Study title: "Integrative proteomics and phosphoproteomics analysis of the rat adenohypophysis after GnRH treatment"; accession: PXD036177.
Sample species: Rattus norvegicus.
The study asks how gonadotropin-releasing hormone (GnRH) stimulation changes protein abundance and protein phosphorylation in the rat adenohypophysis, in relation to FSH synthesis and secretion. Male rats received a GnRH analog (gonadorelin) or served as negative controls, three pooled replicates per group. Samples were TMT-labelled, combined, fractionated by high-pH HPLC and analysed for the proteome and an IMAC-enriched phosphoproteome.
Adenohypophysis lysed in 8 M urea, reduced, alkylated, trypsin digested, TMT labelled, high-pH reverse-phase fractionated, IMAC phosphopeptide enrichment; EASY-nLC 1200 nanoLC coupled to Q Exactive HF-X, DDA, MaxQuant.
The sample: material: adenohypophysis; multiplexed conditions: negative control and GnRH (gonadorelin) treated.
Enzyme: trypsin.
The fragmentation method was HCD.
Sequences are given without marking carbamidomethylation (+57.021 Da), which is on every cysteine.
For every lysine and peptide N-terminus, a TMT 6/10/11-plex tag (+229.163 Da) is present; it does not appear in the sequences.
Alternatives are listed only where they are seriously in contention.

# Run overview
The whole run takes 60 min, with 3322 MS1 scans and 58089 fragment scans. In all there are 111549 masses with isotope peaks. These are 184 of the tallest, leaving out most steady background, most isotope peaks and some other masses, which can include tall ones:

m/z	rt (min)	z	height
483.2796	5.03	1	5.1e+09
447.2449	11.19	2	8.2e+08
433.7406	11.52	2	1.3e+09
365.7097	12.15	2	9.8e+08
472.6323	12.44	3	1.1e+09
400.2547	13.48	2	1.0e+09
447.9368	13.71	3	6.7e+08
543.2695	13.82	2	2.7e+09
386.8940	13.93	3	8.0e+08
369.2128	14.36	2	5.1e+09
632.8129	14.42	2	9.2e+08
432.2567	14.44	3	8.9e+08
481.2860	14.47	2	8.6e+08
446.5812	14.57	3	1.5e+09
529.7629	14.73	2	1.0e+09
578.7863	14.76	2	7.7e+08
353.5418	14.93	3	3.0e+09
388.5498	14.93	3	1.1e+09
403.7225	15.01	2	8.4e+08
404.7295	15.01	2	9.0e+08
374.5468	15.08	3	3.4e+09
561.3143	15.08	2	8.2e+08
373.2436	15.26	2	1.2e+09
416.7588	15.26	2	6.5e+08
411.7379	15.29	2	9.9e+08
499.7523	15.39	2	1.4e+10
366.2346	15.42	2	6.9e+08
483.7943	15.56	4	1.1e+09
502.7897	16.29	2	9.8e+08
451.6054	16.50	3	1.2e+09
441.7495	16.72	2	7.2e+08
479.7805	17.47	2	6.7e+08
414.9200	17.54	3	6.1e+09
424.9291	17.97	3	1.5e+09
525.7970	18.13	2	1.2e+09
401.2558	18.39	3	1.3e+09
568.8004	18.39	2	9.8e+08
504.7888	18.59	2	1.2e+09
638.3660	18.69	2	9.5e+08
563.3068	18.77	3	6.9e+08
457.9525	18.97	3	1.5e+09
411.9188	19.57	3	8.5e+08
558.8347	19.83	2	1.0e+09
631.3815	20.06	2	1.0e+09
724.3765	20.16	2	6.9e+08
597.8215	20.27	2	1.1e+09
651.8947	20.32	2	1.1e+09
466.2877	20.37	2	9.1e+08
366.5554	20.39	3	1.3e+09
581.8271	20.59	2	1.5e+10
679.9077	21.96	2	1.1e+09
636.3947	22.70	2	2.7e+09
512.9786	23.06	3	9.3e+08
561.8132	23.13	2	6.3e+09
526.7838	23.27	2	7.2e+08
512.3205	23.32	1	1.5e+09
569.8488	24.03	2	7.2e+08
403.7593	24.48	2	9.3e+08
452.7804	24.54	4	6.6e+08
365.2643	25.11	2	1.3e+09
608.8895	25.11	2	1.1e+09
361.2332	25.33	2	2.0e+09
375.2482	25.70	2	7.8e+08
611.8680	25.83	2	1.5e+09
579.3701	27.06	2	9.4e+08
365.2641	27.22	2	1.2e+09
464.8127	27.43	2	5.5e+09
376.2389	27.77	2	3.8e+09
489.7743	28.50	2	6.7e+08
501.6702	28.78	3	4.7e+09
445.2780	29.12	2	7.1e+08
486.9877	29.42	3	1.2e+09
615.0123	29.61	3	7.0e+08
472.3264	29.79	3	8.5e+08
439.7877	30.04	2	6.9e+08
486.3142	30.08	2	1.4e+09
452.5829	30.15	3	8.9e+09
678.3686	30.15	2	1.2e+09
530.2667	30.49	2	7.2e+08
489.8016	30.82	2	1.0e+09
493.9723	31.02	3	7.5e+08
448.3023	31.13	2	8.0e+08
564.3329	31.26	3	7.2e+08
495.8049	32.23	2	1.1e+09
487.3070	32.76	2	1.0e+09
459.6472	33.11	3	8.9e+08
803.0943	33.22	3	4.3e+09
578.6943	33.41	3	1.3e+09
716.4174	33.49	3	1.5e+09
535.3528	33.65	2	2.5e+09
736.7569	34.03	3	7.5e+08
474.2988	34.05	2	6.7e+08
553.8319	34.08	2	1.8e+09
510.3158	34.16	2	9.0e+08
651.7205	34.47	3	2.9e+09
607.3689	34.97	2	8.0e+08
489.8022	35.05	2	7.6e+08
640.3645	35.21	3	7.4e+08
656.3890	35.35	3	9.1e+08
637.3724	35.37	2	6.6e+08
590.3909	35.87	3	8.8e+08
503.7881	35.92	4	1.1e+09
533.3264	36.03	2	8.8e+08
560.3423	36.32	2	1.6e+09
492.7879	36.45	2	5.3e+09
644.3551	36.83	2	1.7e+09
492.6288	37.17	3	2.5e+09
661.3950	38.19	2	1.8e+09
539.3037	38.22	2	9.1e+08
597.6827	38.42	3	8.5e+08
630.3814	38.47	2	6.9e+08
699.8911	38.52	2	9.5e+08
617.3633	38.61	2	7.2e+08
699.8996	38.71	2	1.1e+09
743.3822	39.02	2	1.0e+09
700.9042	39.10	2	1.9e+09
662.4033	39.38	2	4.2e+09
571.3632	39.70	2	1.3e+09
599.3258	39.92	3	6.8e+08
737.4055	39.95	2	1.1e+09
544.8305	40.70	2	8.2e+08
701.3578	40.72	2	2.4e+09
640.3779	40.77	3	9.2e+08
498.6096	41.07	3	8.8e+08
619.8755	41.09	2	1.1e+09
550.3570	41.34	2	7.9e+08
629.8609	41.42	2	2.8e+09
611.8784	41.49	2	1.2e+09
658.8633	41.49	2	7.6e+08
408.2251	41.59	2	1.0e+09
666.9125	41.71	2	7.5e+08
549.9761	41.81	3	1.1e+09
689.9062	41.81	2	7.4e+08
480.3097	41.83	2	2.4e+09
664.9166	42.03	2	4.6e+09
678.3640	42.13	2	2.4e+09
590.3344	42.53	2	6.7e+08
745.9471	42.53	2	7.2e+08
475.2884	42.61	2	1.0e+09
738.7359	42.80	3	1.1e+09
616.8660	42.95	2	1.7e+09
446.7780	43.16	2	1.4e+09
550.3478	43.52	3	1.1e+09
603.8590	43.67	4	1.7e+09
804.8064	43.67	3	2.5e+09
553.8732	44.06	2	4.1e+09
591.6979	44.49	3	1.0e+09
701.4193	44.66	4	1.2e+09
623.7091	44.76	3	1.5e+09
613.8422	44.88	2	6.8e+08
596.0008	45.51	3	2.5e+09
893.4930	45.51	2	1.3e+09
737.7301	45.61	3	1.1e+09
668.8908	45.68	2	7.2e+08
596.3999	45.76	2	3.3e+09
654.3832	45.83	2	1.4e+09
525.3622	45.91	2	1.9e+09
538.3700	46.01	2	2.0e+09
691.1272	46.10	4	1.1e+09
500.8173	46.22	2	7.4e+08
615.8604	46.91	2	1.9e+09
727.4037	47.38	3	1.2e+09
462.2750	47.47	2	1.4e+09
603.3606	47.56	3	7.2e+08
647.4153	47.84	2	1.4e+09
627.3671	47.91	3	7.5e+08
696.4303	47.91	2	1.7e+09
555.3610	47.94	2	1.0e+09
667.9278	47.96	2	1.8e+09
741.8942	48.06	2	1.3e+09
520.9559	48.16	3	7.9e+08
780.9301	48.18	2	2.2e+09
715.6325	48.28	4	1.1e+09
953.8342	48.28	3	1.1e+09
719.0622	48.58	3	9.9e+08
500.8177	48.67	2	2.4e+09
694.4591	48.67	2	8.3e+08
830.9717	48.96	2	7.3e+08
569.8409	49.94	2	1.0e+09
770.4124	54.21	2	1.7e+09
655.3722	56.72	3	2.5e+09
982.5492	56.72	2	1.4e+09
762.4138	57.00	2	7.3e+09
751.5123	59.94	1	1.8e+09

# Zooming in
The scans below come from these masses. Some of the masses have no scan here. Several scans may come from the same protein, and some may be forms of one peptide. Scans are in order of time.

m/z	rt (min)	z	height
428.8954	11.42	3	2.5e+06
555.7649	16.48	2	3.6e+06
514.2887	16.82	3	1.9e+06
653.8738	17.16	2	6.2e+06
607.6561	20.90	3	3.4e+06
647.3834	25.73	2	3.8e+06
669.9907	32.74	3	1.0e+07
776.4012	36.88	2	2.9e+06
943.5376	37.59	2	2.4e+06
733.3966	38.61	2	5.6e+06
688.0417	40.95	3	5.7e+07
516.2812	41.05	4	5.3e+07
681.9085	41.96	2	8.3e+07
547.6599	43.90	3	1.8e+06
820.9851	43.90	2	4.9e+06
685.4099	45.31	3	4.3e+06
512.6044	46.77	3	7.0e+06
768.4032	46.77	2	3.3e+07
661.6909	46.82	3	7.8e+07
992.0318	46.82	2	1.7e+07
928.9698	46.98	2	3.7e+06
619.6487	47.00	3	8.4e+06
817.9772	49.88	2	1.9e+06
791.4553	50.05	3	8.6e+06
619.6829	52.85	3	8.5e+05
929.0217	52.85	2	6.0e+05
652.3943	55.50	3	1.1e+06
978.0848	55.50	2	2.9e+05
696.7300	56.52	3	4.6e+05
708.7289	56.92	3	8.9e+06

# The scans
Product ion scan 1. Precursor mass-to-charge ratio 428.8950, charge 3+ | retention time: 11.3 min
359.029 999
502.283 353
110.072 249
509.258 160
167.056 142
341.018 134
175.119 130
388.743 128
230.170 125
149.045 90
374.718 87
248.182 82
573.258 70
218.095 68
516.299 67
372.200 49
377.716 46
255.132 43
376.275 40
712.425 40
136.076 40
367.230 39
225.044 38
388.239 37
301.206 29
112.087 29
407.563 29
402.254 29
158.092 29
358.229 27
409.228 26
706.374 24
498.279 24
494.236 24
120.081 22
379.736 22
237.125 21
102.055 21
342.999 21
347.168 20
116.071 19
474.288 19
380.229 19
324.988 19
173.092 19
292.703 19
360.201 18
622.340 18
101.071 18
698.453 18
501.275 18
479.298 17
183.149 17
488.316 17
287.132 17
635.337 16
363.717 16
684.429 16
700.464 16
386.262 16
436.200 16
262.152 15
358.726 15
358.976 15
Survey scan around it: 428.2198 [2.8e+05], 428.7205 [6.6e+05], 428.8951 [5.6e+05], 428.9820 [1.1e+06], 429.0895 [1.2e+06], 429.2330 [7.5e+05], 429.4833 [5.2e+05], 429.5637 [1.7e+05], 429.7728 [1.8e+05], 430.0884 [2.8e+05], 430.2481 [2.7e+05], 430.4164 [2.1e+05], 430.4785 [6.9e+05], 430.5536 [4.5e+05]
Assignments:
Imm-H: 110.072
Imm-R-NH3: 112.087
y1-NH3: 158.092
y1: 175.119
intact tag: 230.170
y4-CH4SO 2+: 255.132
y4 2+: 287.132
y3-CH4SO: 372.200
b2: 388.239
precursor-CH4SO 3+: 407.563
y3: 436.200
a3: 474.288
b3: 502.283
y4-CH4SO: 509.258
y4: 573.258
y5-CH4SO: 622.340
a5: 684.429
b5: 712.425
Rank 1: GTNPLHM(ox)NR
How sure: 0.99
Other contenders: nothing close
Source protein: Protein phosphatase 1, regulatory subunit 3F (Ppp1r3f, A0A8I6AHW4)

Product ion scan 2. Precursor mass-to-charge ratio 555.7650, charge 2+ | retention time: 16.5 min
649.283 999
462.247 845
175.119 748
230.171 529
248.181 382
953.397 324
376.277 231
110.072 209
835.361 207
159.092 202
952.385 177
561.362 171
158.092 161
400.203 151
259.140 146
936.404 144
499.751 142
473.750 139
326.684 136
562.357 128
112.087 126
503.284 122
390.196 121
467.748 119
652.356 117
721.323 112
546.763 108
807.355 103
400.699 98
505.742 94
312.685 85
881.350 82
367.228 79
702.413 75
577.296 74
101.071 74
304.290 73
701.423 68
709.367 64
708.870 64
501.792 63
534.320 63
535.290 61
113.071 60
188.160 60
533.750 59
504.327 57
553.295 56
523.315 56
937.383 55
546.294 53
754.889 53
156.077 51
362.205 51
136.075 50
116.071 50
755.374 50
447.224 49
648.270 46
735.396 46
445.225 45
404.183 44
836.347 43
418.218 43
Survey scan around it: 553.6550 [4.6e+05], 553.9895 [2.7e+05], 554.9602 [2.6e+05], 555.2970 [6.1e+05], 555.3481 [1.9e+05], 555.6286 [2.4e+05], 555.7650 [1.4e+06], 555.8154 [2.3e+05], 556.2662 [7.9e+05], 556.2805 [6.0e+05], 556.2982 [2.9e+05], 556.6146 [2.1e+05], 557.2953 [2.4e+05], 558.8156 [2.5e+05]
Assignments:
Imm-R-NH3: 112.087
y1-NH3: 158.092
Imm-W: 159.092
y1: 175.119
intact tag: 230.171
y2-NH3: 259.140
a1: 362.205
b1: 390.196
y3-NH3: 445.225
b2: 447.224
y3: 462.247
precursor-H2O 2+: 546.763
b4: 649.283
y6: 721.323
b5: 835.361
b6: 936.404
Rank 1: CGSDWTR
How sure: 0.90
Other contenders: nothing close
Source protein: Autophagy-related protein 16-1 (Atg16l1, D3ZFK6)

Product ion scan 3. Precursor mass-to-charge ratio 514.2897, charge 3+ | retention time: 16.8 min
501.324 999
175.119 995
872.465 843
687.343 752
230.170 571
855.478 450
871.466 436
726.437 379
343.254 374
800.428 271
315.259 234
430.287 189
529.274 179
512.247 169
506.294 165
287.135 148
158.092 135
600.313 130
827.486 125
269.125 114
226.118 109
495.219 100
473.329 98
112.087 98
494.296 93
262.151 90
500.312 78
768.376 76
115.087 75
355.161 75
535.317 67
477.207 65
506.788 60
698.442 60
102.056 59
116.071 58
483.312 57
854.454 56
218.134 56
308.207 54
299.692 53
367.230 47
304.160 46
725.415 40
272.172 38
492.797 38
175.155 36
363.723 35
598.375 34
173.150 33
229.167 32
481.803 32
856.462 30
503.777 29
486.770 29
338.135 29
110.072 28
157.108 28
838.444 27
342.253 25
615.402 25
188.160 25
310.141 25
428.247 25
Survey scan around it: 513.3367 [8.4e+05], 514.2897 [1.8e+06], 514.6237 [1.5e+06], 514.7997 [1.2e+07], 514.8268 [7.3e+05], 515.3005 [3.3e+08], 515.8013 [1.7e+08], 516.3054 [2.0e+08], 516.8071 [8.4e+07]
Assignments:
Imm-E: 102.056
Imm-H: 110.072
Imm-R-NH3: 112.087
y1-H2O: 157.108
y1-NH3: 158.092
y1: 175.119
intact tag: 230.170
y2: 272.172
b1: 367.230
y10 2+: 503.777
b8 2+: 506.788
y5-NH3: 512.247
y5: 529.274
b3: 535.317
Rank 1: HPAPPSPVAGEPR
How sure: 0.85
Other contenders: nothing close
Source protein: Protein phosphatase 1, regulatory subunit 3F (Ppp1r3f, A0A8I6AHW4)

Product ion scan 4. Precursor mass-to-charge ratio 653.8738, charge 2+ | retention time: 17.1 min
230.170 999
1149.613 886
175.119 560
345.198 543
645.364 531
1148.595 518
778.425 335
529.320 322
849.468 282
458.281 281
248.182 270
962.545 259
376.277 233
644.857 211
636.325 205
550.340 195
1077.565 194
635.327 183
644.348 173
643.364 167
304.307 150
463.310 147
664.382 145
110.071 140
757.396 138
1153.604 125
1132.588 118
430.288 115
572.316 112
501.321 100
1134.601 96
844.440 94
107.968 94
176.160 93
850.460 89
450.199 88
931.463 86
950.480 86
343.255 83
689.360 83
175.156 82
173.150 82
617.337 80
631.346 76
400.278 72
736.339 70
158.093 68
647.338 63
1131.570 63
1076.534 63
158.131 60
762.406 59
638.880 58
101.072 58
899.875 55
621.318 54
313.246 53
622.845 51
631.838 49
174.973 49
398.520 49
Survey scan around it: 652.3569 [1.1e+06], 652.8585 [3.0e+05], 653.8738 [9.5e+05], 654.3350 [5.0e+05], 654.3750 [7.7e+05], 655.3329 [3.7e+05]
Assignments:
intact tag: 230.170
b1: 345.198
y1: 376.277
a2: 430.288
b2: 458.281
y2: 463.310
a3: 501.321
b3: 529.320
y3: 550.340
b4: 643.364
precursor-H2O 2+: 644.857
precursor-NH3 2+: 645.364
y4: 664.382
b5: 757.396
y5: 778.425
b6: 844.440
y6: 849.468
b7: 931.463
y7: 962.545
Rank 1: DLANNSSK
How sure: 0.99
Other contenders: nothing close
Source protein: Trifunctional enzyme subunit alpha, mitochondrial (Hadha, Q64428)

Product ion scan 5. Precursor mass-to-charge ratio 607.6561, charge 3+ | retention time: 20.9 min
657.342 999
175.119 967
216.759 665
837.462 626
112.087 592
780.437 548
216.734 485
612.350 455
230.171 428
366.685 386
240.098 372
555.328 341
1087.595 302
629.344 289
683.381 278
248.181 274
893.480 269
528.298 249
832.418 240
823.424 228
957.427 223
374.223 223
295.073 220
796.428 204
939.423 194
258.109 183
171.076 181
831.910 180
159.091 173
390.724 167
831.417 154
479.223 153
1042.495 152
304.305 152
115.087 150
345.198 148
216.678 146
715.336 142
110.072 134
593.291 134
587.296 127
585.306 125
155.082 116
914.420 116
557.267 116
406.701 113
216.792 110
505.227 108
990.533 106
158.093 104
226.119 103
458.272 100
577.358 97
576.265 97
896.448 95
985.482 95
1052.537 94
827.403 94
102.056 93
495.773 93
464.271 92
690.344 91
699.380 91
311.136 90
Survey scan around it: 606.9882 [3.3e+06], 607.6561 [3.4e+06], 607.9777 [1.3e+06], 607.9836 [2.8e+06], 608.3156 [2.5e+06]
Assignments: -
Rank 1: unassigned

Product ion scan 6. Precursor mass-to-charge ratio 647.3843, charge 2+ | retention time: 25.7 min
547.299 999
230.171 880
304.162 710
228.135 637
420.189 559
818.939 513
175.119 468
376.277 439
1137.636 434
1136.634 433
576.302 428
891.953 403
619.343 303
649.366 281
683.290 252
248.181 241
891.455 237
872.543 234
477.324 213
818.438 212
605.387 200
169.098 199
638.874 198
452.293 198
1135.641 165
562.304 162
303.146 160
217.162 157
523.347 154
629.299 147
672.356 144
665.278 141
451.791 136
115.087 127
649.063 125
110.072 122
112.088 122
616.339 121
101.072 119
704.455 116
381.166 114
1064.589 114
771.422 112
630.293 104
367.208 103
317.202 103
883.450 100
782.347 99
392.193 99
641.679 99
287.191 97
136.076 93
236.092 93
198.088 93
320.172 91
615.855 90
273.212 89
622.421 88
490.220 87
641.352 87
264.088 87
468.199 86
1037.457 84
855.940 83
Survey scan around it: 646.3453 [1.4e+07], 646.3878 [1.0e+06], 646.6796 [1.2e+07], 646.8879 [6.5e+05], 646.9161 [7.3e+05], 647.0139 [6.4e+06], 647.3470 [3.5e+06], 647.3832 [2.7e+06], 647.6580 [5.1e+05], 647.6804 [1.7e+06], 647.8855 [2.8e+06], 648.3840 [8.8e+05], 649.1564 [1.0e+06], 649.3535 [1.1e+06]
Assignments:
Imm-Q: 101.072
intact tag: 230.171
b1: 287.191
y1: 376.277
y2: 523.347
y3-NH3: 605.387
y3: 622.421
precursor-NH3 2+: 638.874
b4: 672.356
b5: 771.422
Rank 1: GQQQ(deam)VFK
How sure: 0.25
Other contenders: GQQ(deam)QVFK (confidence 0.15); GQ(deam)QQVFK (confidence 0.10)
The peaks do not settle the modification site.
Source protein: Trifunctional enzyme subunit alpha, mitochondrial (Hadha, Q64428), if the peptide is right

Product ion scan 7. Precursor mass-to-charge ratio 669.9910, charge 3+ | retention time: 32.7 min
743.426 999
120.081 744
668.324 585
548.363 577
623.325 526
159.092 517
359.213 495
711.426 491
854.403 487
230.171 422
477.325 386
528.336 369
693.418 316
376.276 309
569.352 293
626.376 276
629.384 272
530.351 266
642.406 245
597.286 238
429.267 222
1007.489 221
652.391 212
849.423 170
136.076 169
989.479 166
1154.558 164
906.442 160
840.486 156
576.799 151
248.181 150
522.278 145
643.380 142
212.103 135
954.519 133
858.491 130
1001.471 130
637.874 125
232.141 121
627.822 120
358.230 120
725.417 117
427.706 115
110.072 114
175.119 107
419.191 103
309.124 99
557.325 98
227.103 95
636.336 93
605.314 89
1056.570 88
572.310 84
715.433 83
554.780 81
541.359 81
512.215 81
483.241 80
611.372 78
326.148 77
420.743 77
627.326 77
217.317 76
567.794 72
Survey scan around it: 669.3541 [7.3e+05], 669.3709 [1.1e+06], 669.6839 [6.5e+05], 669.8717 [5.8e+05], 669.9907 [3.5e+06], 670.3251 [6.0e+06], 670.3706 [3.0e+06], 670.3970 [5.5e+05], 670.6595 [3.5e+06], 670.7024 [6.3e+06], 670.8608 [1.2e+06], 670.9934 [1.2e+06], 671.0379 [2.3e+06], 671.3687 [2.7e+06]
Assignments:
Imm-H: 110.072
Imm-F: 120.081
Imm-Y: 136.076
Imm-W: 159.092
y1: 175.119
intact tag: 230.171
y2: 232.141
y6-NH3 2+: 326.148
y7-NH3 2+: 419.191
y7 2+: 427.706
y4: 483.241
b2: 522.278
y5: 597.286
b3-H2O: 605.314
b3: 623.325
y6: 668.324
b5: 849.423
y7: 854.403
b6: 906.442
b7-H2O: 989.479
y8: 1001.471
b7: 1007.489
b8: 1154.558
Rank 1: YETPEGTFWANNHGR
How sure: 0.98
Other contenders: nothing close
Source protein: Protein phosphatase 1, regulatory subunit 3F (Ppp1r3f, A0A8I6AHW4)

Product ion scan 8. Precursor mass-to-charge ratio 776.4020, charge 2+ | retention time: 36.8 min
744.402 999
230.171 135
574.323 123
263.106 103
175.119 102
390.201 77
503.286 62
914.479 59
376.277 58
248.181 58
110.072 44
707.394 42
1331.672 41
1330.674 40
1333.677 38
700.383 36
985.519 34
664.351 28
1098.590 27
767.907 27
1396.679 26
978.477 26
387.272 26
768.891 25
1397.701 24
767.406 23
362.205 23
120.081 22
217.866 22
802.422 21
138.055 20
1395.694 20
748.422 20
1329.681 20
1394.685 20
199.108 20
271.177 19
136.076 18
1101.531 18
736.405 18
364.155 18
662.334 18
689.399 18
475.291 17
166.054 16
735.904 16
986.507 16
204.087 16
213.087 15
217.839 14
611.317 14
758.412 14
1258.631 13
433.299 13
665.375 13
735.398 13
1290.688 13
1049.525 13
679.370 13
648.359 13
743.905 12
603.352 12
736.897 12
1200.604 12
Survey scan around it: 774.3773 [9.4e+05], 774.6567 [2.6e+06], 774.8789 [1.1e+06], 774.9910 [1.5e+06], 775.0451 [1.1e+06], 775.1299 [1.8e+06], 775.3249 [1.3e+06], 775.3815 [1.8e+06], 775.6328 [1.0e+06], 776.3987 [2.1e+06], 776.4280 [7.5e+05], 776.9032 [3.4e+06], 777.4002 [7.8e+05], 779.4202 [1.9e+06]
Assignments:
y1: 175.119
intact tag: 230.171
y2-NH3: 271.177
a1: 362.205
y3: 387.272
b1: 390.201
a2: 475.291
b2: 503.286
b3: 574.323
y5: 603.352
precursor-CH4SO 2+: 744.402
b5: 802.422
y8-CH4SO: 914.479
y8: 978.477
y9-CH4SO: 985.519
b8-CH4SO: 1101.531
b9-CH4SO: 1200.604
Rank 1: CLAPMM(ox)SEVIR
How sure: 0.85
Other contenders: CLAPM(ox)MSEVIR (confidence 0.10)
The peaks do not settle the modification site.
Source protein: Trifunctional enzyme subunit alpha, mitochondrial (Hadha, Q64428)

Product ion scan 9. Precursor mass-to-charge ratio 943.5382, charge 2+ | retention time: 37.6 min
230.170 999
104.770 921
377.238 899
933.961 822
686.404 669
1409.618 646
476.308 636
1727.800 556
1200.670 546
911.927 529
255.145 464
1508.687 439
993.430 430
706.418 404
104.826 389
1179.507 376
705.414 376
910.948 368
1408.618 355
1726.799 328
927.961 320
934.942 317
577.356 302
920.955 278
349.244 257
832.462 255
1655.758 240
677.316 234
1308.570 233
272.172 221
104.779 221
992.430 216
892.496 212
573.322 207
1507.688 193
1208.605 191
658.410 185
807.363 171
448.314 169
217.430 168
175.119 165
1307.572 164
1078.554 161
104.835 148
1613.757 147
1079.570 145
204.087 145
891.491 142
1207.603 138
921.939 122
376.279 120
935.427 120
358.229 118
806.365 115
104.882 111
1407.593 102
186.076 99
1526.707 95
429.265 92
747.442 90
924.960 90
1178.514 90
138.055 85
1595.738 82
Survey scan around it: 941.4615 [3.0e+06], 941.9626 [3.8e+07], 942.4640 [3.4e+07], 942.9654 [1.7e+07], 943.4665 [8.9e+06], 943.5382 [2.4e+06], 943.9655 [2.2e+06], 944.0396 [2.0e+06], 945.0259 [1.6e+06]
Assignments:
intact tag: 230.170
b1: 358.229
y1: 376.279
b2: 429.265
b4: 573.322
a5: 658.410
b5: 686.404
y5: 832.462
y9: 1200.670
Rank 1: QASGIPGLTPTEEK
How sure: 0.90
Other contenders: nothing close
Source protein: Cytochrome P450 20A1 (Cyp20a1, Q6P7D4)

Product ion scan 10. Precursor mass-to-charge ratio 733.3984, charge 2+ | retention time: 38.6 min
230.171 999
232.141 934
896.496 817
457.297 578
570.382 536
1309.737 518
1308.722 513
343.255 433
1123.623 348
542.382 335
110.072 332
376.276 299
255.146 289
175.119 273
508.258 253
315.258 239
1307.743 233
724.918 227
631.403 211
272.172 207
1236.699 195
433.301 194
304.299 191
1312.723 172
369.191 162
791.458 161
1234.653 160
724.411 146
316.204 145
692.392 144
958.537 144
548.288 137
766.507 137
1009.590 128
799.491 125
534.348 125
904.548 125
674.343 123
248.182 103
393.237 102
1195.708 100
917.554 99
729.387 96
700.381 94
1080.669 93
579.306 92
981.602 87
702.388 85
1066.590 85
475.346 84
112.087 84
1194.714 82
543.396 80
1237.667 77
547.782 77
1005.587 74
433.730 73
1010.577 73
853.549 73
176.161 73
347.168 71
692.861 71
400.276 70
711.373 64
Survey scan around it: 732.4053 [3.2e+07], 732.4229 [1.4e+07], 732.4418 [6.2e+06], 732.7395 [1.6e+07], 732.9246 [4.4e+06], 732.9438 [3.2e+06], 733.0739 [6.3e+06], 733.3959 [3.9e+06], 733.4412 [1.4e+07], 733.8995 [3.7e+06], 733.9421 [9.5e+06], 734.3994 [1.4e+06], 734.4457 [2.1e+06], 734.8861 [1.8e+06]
Assignments:
Imm-R-NH3: 112.087
y1: 175.119
intact tag: 230.171
y2: 232.141
y3: 347.168
b1: 393.237
b2: 508.258
b3: 579.306
b4: 692.392
b5: 791.458
b6: 904.548
y9: 958.537
b7: 1005.587
b9: 1234.653
Rank 1: YDALVLTNN(deam)GR
How sure: 0.99
Other contenders: nothing close
Source protein: Apolipoprotein B-100 (Apob, Q7TMA5)

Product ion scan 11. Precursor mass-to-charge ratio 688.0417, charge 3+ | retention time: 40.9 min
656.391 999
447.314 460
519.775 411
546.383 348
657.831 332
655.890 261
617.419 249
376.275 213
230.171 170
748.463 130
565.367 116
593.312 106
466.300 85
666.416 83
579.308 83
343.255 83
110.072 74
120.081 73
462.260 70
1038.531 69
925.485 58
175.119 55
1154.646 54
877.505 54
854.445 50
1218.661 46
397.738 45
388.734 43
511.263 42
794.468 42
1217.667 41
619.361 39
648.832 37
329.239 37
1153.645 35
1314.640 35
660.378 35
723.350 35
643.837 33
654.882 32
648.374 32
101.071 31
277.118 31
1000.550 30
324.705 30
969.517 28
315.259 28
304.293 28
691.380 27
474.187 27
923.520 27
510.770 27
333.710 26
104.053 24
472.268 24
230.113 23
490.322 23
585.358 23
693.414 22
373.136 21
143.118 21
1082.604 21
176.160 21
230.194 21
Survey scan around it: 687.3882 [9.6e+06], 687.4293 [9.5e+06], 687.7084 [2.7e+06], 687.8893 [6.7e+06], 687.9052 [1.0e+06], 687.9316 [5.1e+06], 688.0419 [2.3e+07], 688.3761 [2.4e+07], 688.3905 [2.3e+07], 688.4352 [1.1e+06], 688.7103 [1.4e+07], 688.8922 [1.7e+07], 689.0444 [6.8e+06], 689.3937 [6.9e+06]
Assignments:
Imm-Q: 101.071
Imm-M: 104.053
Imm-H: 110.072
Imm-F: 120.081
internal TQ: 230.113
intact tag: 230.171
internal FE: 277.118
b4-H2O 2+: 324.705
b1: 329.239
b4 2+: 333.710
internal QED: 373.136
y1: 376.275
b5-H2O 2+: 388.734
b5 2+: 397.738
y2: 447.314
b6 2+: 462.260
b2: 466.300
internal TQED: 474.187
b7-H2O 2+: 510.770
b7-NH3 2+: 511.263
b7 2+: 519.775
y3: 546.383
b3: 565.367
b8 2+: 593.312
y4: 617.419
b9-H2O 2+: 648.832
b9 2+: 657.831
b4: 666.416
b10 2+: 723.350
y5: 748.463
b5: 794.468
y6: 877.505
b6: 923.520
b7: 1038.531
b9: 1314.640
Rank 1: VHVTQEDFEMAVAK
How sure: 0.99
Other contenders: nothing close
Source protein: 26S proteasome regulatory subunit 8 (Psmc5, P62198)

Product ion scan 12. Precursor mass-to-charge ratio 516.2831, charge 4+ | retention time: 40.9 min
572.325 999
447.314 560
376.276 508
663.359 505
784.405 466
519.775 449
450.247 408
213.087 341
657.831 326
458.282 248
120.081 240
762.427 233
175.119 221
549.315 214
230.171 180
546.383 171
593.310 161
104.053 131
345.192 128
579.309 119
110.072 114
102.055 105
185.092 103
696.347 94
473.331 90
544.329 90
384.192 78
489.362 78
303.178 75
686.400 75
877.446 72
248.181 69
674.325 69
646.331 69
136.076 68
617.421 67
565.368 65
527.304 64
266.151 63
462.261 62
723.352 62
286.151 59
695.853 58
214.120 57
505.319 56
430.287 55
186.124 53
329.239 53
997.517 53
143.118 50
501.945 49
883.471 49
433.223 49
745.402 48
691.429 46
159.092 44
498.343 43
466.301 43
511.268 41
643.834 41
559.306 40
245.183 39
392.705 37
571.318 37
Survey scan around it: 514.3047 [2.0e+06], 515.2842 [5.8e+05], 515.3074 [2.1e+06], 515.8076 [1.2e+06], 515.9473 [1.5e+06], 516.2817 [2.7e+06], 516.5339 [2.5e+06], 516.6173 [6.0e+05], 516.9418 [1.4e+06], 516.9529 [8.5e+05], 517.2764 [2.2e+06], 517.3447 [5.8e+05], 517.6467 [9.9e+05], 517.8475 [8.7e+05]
Same neutral mass as scan 11, at another charge and at about the same time. The peaks in common include scan 11's b7 2+, b8 2+, b9 2+, b10 2+, y1, y2, y3 and y4.
Assignments:
Imm-E: 102.055
Imm-M: 104.053
Imm-H: 110.072
Imm-F: 120.081
intact tag: 230.171
b1: 329.239
y1: 376.276
y2-NH3: 430.287
y2: 447.314
b6 2+: 462.261
b2: 466.301
b7 2+: 519.775
y3: 546.383
b3: 565.368
b8 2+: 593.310
y4: 617.421
b9 2+: 657.831
b10 2+: 723.352
Rank 1: VHVTQEDFEMAVAK
How sure: 0.99
Other contenders: nothing close
Source protein: 26S proteasome regulatory subunit 8 (Psmc5, P62198)
Looks chimeric with: DLNPDVNVFQR (3+), giving y1 175.119, y2 303.178, y3 450.247, b2 458.282, y4 549.315, b3 572.325, y5 663.359, y6 762.427, b5 784.405, b6 883.471, b7 997.517

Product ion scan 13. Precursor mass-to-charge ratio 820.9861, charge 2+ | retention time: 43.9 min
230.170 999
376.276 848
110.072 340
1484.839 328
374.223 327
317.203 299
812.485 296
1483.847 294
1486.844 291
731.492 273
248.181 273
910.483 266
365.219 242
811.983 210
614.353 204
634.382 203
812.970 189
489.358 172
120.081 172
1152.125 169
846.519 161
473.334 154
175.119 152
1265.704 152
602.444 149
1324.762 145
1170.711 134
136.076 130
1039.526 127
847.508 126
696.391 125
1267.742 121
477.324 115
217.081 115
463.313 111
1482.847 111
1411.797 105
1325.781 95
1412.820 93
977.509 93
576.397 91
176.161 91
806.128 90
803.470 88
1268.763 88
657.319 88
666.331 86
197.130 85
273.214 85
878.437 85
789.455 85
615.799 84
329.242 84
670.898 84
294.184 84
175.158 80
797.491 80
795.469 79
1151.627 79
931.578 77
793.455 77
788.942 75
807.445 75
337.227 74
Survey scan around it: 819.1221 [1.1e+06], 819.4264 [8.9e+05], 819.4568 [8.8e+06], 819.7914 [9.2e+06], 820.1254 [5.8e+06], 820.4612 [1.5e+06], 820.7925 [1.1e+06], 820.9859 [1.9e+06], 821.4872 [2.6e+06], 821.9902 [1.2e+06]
Assignments:
intact tag: 230.170
b1: 317.203
b2: 374.223
y1: 376.276
y2: 489.358
y3: 602.444
y9 2+: 634.382
b5: 696.391
y4: 731.492
b6: 795.469
precursor-H2O 2+: 811.983
precursor-NH3 2+: 812.485
y5: 846.519
b7: 910.483
b8: 1039.526
y8: 1170.711
b10: 1265.704
y9: 1267.742
y10: 1324.762
Rank 1: SGPPQVDELLK
How sure: 0.99
Other contenders: nothing close
Source protein: A-kinase anchor protein 1, mitochondrial (Akap1, O88884)

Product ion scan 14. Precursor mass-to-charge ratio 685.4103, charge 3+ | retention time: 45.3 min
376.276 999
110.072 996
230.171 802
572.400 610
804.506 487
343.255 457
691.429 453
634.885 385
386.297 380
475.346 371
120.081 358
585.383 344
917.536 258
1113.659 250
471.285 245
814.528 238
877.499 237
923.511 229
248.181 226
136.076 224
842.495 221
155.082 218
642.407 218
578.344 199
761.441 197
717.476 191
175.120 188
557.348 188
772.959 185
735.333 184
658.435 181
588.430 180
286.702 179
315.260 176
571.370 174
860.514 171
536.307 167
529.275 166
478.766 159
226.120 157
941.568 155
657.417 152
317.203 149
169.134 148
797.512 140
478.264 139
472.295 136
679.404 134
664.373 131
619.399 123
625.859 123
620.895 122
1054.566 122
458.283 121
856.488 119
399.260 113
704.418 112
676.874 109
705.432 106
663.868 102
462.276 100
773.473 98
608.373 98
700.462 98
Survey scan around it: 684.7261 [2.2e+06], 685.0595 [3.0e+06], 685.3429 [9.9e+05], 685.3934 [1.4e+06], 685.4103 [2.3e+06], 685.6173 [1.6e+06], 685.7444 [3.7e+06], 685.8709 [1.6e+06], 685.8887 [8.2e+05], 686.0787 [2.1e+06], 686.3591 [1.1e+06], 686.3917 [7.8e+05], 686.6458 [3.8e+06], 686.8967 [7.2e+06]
Assignments:
Imm-H: 110.072
Imm-F: 120.081
internal GP: 155.082
intact tag: 230.171
a1: 315.260
b1: 343.255
y1: 376.276
y6-H2O 2+: 462.276
y6 2+: 471.285
y2: 475.346
y3: 588.430
b10 2+: 625.859
precursor-H2O 3+: 679.404
y4: 717.476
b5: 761.441
y5: 804.506
b6-H2O: 842.495
y14 2+: 856.488
b6: 860.514
b7: 917.536
y6: 941.568
b9: 1113.659
Rank 1: LPSSFVGPVHSELVK
How sure: 0.99
Other contenders: nothing close
Source protein: A-kinase anchor protein 1, mitochondrial (Akap1, O88884)

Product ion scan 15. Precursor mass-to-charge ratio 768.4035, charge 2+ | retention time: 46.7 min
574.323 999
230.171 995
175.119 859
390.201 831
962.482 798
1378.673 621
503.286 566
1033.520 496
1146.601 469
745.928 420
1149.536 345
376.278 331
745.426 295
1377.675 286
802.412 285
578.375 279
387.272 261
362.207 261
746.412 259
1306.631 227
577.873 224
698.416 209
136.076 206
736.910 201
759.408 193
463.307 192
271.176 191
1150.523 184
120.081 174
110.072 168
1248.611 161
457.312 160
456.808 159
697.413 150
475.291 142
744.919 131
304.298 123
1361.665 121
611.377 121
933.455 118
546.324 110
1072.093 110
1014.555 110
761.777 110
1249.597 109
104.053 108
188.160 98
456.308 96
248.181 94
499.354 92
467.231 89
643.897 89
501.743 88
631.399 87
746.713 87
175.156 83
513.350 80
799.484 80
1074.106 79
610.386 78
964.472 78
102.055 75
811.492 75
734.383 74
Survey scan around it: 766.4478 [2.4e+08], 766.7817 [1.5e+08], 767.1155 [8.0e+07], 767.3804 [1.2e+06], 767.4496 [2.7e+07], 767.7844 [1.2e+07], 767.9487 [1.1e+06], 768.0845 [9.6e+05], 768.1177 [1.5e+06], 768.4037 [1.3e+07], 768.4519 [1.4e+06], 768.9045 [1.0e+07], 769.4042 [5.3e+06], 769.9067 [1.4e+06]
Against scan 8, this peptide measures about 16.00 Da lighter. Shared peaks include that scan's b1, b2, b3, b5, y1 and y3. Moved by the same mass: that scan's y8 to 962.482.
Assignments:
Imm-E: 102.055
Imm-M: 104.053
y1: 175.119
intact tag: 230.171
y2-NH3: 271.176
a1: 362.207
y3: 387.272
b1: 390.201
a2: 475.291
b2: 503.286
a3: 546.324
b3: 574.323
y6: 734.383
b5: 802.412
b6: 933.455
y8: 962.482
y9: 1033.520
y10: 1146.601
b8: 1149.536
b9: 1248.611
Rank 1: CLAPMMSEVIR
How sure: 0.99
Other contenders: nothing close
Source protein: Trifunctional enzyme subunit alpha, mitochondrial (Hadha, Q64428)

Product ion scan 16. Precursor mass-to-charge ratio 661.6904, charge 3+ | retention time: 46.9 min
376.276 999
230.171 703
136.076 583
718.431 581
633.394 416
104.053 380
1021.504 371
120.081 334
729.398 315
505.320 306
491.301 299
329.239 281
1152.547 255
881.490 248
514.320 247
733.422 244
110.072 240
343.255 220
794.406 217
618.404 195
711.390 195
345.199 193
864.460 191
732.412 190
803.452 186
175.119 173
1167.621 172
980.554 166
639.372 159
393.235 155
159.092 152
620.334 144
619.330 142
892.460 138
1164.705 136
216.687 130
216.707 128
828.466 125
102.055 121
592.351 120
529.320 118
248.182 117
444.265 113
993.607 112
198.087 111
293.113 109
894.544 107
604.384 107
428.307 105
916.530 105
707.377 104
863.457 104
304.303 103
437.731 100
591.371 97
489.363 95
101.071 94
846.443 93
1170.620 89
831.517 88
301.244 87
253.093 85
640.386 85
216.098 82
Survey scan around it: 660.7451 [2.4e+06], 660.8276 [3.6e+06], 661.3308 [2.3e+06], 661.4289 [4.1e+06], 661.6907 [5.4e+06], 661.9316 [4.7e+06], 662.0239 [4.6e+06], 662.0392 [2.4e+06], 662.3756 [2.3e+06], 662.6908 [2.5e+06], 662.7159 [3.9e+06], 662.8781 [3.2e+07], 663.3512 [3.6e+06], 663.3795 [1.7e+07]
Assignments:
Imm-E: 102.055
Imm-M: 104.053
Imm-Y: 136.076
intact tag: 230.171
a1: 301.244
b1: 329.239
y1: 376.276
y2: 491.301
y3: 604.384
b5-H2O: 711.390
y5: 718.431
b5: 729.398
y6: 831.517
b6: 892.460
b7: 1021.504
b8: 1152.547
Rank 1: VPDSTYEMIGGLDK
How sure: 0.98
Other contenders: nothing close
Source protein: 26S proteasome regulatory subunit 8 (Psmc5, P62198)

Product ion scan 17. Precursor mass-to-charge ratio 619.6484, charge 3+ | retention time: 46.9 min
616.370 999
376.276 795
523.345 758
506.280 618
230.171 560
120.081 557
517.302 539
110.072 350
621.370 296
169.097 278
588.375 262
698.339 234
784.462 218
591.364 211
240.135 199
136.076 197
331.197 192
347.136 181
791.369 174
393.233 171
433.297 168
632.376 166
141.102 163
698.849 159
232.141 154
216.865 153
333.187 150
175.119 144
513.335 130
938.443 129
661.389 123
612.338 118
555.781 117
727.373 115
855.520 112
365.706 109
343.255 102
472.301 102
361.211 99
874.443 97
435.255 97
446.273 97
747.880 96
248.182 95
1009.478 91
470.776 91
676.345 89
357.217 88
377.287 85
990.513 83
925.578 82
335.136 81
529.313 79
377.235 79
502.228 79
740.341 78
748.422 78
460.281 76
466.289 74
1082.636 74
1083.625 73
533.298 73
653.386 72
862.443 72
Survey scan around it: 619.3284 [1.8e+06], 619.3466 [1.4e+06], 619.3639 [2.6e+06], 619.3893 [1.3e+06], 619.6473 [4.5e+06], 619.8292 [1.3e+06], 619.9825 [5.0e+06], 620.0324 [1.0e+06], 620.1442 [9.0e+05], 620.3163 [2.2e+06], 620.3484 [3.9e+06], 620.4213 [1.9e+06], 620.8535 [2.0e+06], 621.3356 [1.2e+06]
Assignments:
Imm-F: 120.081
y1: 175.119
intact tag: 230.171
y2: 232.141
internal PAA: 240.135
y3: 333.187
b1: 361.211
y4: 446.273
b2: 460.281
internal PAAFD: 502.228
b3: 517.302
y5-CH4SO: 529.313
a4: 588.375
b4: 616.370
y6-CH4SO: 676.345
y6: 740.341
b6: 784.462
y7-CH4SO: 791.369
y8-CH4SO: 938.443
y9-CH4SO: 1009.478
Rank 1: MVGVPAAFDM(ox)M(ox)LTGR
How sure: 0.99
Other contenders: nothing close
Source protein: Trifunctional enzyme subunit alpha, mitochondrial (Hadha, Q64428)

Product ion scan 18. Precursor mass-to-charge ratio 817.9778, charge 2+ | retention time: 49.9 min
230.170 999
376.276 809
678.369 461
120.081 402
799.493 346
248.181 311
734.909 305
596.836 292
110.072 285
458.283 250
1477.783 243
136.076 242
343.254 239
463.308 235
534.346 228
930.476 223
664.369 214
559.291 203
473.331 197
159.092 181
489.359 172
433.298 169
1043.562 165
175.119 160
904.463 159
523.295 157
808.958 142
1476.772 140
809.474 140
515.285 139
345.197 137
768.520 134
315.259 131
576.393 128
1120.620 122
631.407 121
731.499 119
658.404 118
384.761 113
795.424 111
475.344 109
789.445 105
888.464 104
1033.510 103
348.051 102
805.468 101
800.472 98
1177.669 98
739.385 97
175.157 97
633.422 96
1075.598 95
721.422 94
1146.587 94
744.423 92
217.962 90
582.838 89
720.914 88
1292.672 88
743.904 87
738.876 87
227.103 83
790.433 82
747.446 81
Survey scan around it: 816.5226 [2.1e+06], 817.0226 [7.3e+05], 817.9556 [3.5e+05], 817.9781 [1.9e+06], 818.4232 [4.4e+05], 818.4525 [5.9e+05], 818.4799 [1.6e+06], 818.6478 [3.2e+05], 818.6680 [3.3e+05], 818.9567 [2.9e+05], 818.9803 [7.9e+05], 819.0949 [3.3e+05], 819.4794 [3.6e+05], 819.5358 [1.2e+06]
Assignments:
intact tag: 230.170
a1: 315.259
b1: 343.254
y1: 376.276
b2: 458.283
y2: 489.359
y4: 731.499
b5: 789.445
precursor-H2O 2+: 808.958
precursor-NH3 2+: 809.474
b6: 904.463
b7: 1033.510
b8: 1146.587
y8: 1177.669
y9: 1292.672
Rank 1: IDMSLDEIIK
How sure: 0.99
Other contenders: nothing close
Source protein: UAP56-interacting factor (Fyttd1, Q7TQ84)

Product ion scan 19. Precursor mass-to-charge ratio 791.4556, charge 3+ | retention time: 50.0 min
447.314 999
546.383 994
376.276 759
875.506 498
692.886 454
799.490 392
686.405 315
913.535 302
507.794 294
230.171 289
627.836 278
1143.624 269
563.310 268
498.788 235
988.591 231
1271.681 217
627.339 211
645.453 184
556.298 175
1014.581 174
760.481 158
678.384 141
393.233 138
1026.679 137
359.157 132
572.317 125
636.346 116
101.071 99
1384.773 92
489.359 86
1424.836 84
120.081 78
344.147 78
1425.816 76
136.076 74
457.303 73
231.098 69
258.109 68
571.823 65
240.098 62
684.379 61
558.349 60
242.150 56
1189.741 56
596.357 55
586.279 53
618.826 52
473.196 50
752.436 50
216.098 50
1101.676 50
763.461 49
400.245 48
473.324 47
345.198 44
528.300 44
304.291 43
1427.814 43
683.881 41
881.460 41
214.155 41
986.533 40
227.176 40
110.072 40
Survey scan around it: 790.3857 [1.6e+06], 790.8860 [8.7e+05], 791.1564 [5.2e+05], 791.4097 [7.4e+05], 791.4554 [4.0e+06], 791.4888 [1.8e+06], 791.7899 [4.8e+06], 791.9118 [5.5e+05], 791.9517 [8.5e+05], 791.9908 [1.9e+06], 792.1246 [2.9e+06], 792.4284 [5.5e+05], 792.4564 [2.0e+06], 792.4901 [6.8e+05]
Assignments:
Imm-Q: 101.071
internal QL-CO: 214.155
internal NT: 216.098
internal LI: 227.176
intact tag: 230.171
internal TE: 231.098
internal EQ-H2O: 240.098
internal QL: 242.150
internal EQ: 258.109
internal IDD: 344.147
internal TEQ: 359.157
y1: 376.276
y2: 447.314
b2: 457.303
y3: 546.383
b3: 558.349
y4: 645.453
b4: 686.405
y5: 760.481
b5: 799.490
y6: 875.506
b6: 913.535
y7: 988.591
b7: 1014.581
y8: 1101.676
b8: 1143.624
b9: 1271.681
b10: 1384.773
Rank 1: VQTQLNTEQLIDDVVAK
How sure: 0.99
Other contenders: nothing close
Source protein: UAP56-interacting factor (Fyttd1, Q7TQ84)

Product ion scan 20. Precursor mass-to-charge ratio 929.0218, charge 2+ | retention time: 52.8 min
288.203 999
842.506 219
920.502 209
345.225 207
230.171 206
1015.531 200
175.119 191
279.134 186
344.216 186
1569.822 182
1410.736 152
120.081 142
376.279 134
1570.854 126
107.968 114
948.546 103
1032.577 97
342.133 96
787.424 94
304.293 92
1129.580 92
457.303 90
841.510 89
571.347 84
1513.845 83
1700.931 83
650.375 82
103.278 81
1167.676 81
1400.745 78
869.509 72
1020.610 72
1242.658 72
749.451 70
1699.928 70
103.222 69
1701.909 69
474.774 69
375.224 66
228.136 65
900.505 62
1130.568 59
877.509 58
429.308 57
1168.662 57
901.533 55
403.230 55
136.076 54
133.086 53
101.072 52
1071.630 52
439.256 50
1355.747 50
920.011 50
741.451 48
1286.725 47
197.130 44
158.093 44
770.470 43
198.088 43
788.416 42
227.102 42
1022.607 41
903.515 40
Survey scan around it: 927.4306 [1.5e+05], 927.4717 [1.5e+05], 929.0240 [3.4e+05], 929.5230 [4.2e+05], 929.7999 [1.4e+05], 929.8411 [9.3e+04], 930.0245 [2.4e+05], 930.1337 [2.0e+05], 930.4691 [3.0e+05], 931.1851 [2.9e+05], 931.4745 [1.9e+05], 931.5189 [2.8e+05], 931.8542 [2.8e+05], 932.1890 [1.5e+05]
Assignments:
y1-NH3: 158.093
y1: 175.119
internal LN: 228.136
intact tag: 230.171
y2: 288.203
b1: 344.216
y3: 403.230
a2: 429.308
b2: 457.303
b3: 571.347
b5: 787.424
y7: 842.506
b6: 900.505
precursor-H2O 2+: 920.011
precursor-NH3 2+: 920.502
b7: 1015.531
b8: 1129.580
b9: 1242.658
y11: 1286.725
b10: 1355.747
y12: 1400.745
y13: 1513.845
b12: 1569.822
Rank 1: NLNSEIDNILVN(deam)LR
How sure: 0.99
Other contenders: nothing close
Source protein: Trifunctional enzyme subunit alpha, mitochondrial (Hadha, Q64428)

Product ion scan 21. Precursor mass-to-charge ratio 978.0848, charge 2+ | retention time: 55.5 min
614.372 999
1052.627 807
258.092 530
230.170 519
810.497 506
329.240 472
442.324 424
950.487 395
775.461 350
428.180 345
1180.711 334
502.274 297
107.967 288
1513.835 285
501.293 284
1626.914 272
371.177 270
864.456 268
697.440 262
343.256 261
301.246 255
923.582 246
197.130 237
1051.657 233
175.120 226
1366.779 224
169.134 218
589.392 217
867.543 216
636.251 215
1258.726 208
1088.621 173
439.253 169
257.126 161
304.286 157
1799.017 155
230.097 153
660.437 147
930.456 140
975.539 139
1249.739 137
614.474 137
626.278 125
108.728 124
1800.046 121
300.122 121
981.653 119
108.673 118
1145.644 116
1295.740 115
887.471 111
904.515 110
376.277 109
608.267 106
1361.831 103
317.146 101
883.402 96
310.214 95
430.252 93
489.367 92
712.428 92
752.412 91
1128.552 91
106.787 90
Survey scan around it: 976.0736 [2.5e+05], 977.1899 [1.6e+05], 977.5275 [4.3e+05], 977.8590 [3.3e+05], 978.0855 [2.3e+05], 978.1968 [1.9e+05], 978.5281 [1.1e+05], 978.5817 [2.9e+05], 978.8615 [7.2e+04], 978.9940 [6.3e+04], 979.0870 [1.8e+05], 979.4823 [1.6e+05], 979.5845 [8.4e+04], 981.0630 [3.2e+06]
Assignments:
y1: 175.120
intact tag: 230.170
a1: 301.246
b1: 329.240
b2: 442.324
b3: 589.392
b4: 660.437
y6: 697.440
b5: 775.461
y8: 867.543
b6: 904.515
b7: 975.539
y10: 1051.657
b8: 1088.621
b9: 1145.644
y11: 1180.711
b10: 1258.726
y12: 1295.740
y13: 1366.779
y14: 1513.835
y15: 1626.914
Rank 1: VLFADEALGLPLAQLR
How sure: 0.99
Other contenders: nothing close
Source protein: Protein phosphatase 1, regulatory subunit 3F (Ppp1r3f, A0A8I6AHW4)

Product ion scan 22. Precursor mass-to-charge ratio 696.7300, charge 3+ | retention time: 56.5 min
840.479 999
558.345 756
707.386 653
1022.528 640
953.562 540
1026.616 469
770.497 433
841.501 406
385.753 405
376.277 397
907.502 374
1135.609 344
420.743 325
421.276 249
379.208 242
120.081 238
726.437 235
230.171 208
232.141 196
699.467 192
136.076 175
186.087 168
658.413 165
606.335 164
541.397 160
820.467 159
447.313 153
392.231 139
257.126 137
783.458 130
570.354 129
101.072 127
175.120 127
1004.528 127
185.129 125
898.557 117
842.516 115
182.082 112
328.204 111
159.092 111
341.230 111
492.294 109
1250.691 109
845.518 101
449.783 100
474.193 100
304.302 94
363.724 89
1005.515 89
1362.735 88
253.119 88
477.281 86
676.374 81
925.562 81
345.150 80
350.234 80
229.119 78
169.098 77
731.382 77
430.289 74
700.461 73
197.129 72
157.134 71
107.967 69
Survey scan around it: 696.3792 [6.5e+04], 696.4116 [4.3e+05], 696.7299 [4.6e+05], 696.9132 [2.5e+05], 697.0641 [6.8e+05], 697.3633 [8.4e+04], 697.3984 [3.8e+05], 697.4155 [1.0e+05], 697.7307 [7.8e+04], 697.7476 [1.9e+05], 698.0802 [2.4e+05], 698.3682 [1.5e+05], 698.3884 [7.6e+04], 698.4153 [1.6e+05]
Assignments:
Imm-Q: 101.072
Imm-F: 120.081
internal PA: 169.098
y1: 175.120
internal AGG: 186.087
internal LD: 229.119
intact tag: 230.171
y2: 232.141
y3: 379.208
b2: 430.289
y4: 492.294
b3: 558.345
y5: 606.335
y6: 707.386
b5: 726.437
b6: 783.458
y7: 820.467
b7: 840.479
y8: 907.502
b8: 953.562
y9-H2O: 1004.528
y9: 1022.528
y10: 1135.609
b11-H2O: 1250.691
y13: 1362.735
Rank 1: LSQPAGGLLDSITNIFGR
How sure: 0.99
Other contenders: nothing close
Source protein: Autophagy-related protein 16-1 (Atg16l1, D3ZFK6)

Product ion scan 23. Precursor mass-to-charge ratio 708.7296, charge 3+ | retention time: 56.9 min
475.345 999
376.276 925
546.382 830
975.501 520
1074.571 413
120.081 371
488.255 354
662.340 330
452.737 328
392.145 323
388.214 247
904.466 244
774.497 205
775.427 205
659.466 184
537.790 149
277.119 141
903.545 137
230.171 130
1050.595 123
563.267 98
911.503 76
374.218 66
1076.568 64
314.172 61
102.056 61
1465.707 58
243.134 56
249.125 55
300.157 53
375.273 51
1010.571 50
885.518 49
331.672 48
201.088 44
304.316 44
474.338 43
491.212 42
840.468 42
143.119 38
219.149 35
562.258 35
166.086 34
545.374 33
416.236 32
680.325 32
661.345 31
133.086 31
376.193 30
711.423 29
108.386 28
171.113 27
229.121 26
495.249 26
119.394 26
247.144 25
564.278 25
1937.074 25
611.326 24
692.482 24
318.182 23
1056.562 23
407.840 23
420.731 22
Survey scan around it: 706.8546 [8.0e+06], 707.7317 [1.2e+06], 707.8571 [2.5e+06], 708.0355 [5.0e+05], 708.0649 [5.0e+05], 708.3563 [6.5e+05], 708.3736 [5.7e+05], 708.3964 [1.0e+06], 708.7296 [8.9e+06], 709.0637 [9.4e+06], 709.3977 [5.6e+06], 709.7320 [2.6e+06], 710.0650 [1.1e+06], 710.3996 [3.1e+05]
Assignments:
Imm-E: 102.056
Imm-F: 120.081
internal AV-CO: 143.119
internal AV: 171.113
internal EA: 201.088
internal VF-CO: 219.149
internal DL: 229.121
intact tag: 230.171
internal IE: 243.134
internal VF: 247.144
internal FE-CO: 249.125
internal FE: 277.119
internal EAV: 300.157
internal IEA: 314.172
internal AVF: 318.182
y1: 376.276
internal FED: 392.145
b2: 416.236
y2: 475.345
internal VFED: 491.212
y3: 546.382
b3: 563.267
y4: 659.466
b4: 662.340
b5-CH4SO: 711.423
y5: 774.497
b5: 775.427
b6-CH4SO: 840.468
y6-H2O: 885.518
y6: 903.545
b6: 904.466
b7-CH4SO: 911.503
b7: 975.501
b8-CH4SO: 1010.571
y7: 1050.595
b8-H2O: 1056.562
b8: 1074.571
b11: 1465.707
Rank 1: ADM(ox)VIEAVFEDLAVK
How sure: 0.99
Other contenders: nothing close
Source protein: Trifunctional enzyme subunit alpha, mitochondrial (Hadha, Q64428)

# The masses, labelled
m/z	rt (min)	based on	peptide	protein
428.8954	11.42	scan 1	GTNPLHM(ox)NR	Ppp1r3f
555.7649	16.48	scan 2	CGSDWTR	Atg16l1
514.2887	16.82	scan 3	HPAPPSPVAGEPR	Ppp1r3f
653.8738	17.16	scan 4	DLANNSSK	Hadha
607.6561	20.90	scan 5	not assigned	-
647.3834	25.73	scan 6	GQQQ(deam)VFK (only a guess)	Hadha, if the peptide is right
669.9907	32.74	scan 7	YETPEGTFWANNHGR	Ppp1r3f
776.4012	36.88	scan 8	CLAPMM(ox)SEVIR (site uncertain)	Hadha
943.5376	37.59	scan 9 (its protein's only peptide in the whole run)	QASGIPGLTPTEEK	Cyp20a1 (rests on one peptide)
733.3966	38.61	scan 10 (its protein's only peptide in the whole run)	YDALVLTNN(deam)GR	Apob (rests on one peptide)
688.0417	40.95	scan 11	VHVTQEDFEMAVAK	Psmc5
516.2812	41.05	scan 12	VHVTQEDFEMAVAK	Psmc5
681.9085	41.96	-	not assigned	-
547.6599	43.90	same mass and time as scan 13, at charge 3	SGPPQVDELLK	Akap1
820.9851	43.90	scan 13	SGPPQVDELLK	Akap1
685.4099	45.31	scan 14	LPSSFVGPVHSELVK	Akap1
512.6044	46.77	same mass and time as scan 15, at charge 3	CLAPMMSEVIR	Hadha
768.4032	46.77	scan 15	CLAPMMSEVIR	Hadha
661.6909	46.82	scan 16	VPDSTYEMIGGLDK	Psmc5
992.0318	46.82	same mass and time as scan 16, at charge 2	VPDSTYEMIGGLDK	Psmc5
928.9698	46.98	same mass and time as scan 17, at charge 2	MVGVPAAFDM(ox)M(ox)LTGR	Hadha
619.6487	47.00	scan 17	MVGVPAAFDM(ox)M(ox)LTGR	Hadha
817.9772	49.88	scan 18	IDMSLDEIIK	Fyttd1
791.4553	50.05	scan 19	VQTQLNTEQLIDDVVAK	Fyttd1
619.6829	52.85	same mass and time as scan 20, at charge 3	NLNSEIDNILVN(deam)LR	Hadha
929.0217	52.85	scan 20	NLNSEIDNILVN(deam)LR	Hadha
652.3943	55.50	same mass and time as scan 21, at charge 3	VLFADEALGLPLAQLR	Ppp1r3f
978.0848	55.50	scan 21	VLFADEALGLPLAQLR	Ppp1r3f
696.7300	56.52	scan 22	LSQPAGGLLDSITNIFGR	Atg16l1
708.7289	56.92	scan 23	ADM(ox)VIEAVFEDLAVK	Hadha

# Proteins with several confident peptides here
- Scans 1, 3, 7 and 21: 4 peptides of Protein phosphatase 1, regulatory subunit 3F (Ppp1r3f, A0A8I6AHW4). These scans cover residues 13-25, 37-52, 264-278 and 652-660 of its 801 residues.
- Scans 2 and 22: 2 peptides of Autophagy-related protein 16-1 (Atg16l1, D3ZFK6). These scans cover residues 268-285 and 533-539 of its 607 residues.
- Scans 4, 8, 15, 17, 20 and 23: 5 peptides of Trifunctional enzyme subunit alpha, mitochondrial (Hadha, Q64428). These scans cover residues 191-205, 441-455, 550-560, 647-660 and 752-759 of its 763 residues. Scan 6 may belong here too.
- Scans 11, 12 and 16: 2 peptides of 26S proteasome regulatory subunit 8 (Psmc5, P62198). These scans cover residues 143-156 and 376-389 of its 406 residues.
- Scans 13 and 14: 2 peptides of A-kinase anchor protein 1, mitochondrial (Akap1, O88884). These scans cover residues 237-247 and 256-270 of its 854 residues.
- Scans 18 and 19: 2 peptides of UAP56-interacting factor (Fyttd1, Q7TQ84). These scans cover residues 30-39 and 198-214 of its 317 residues.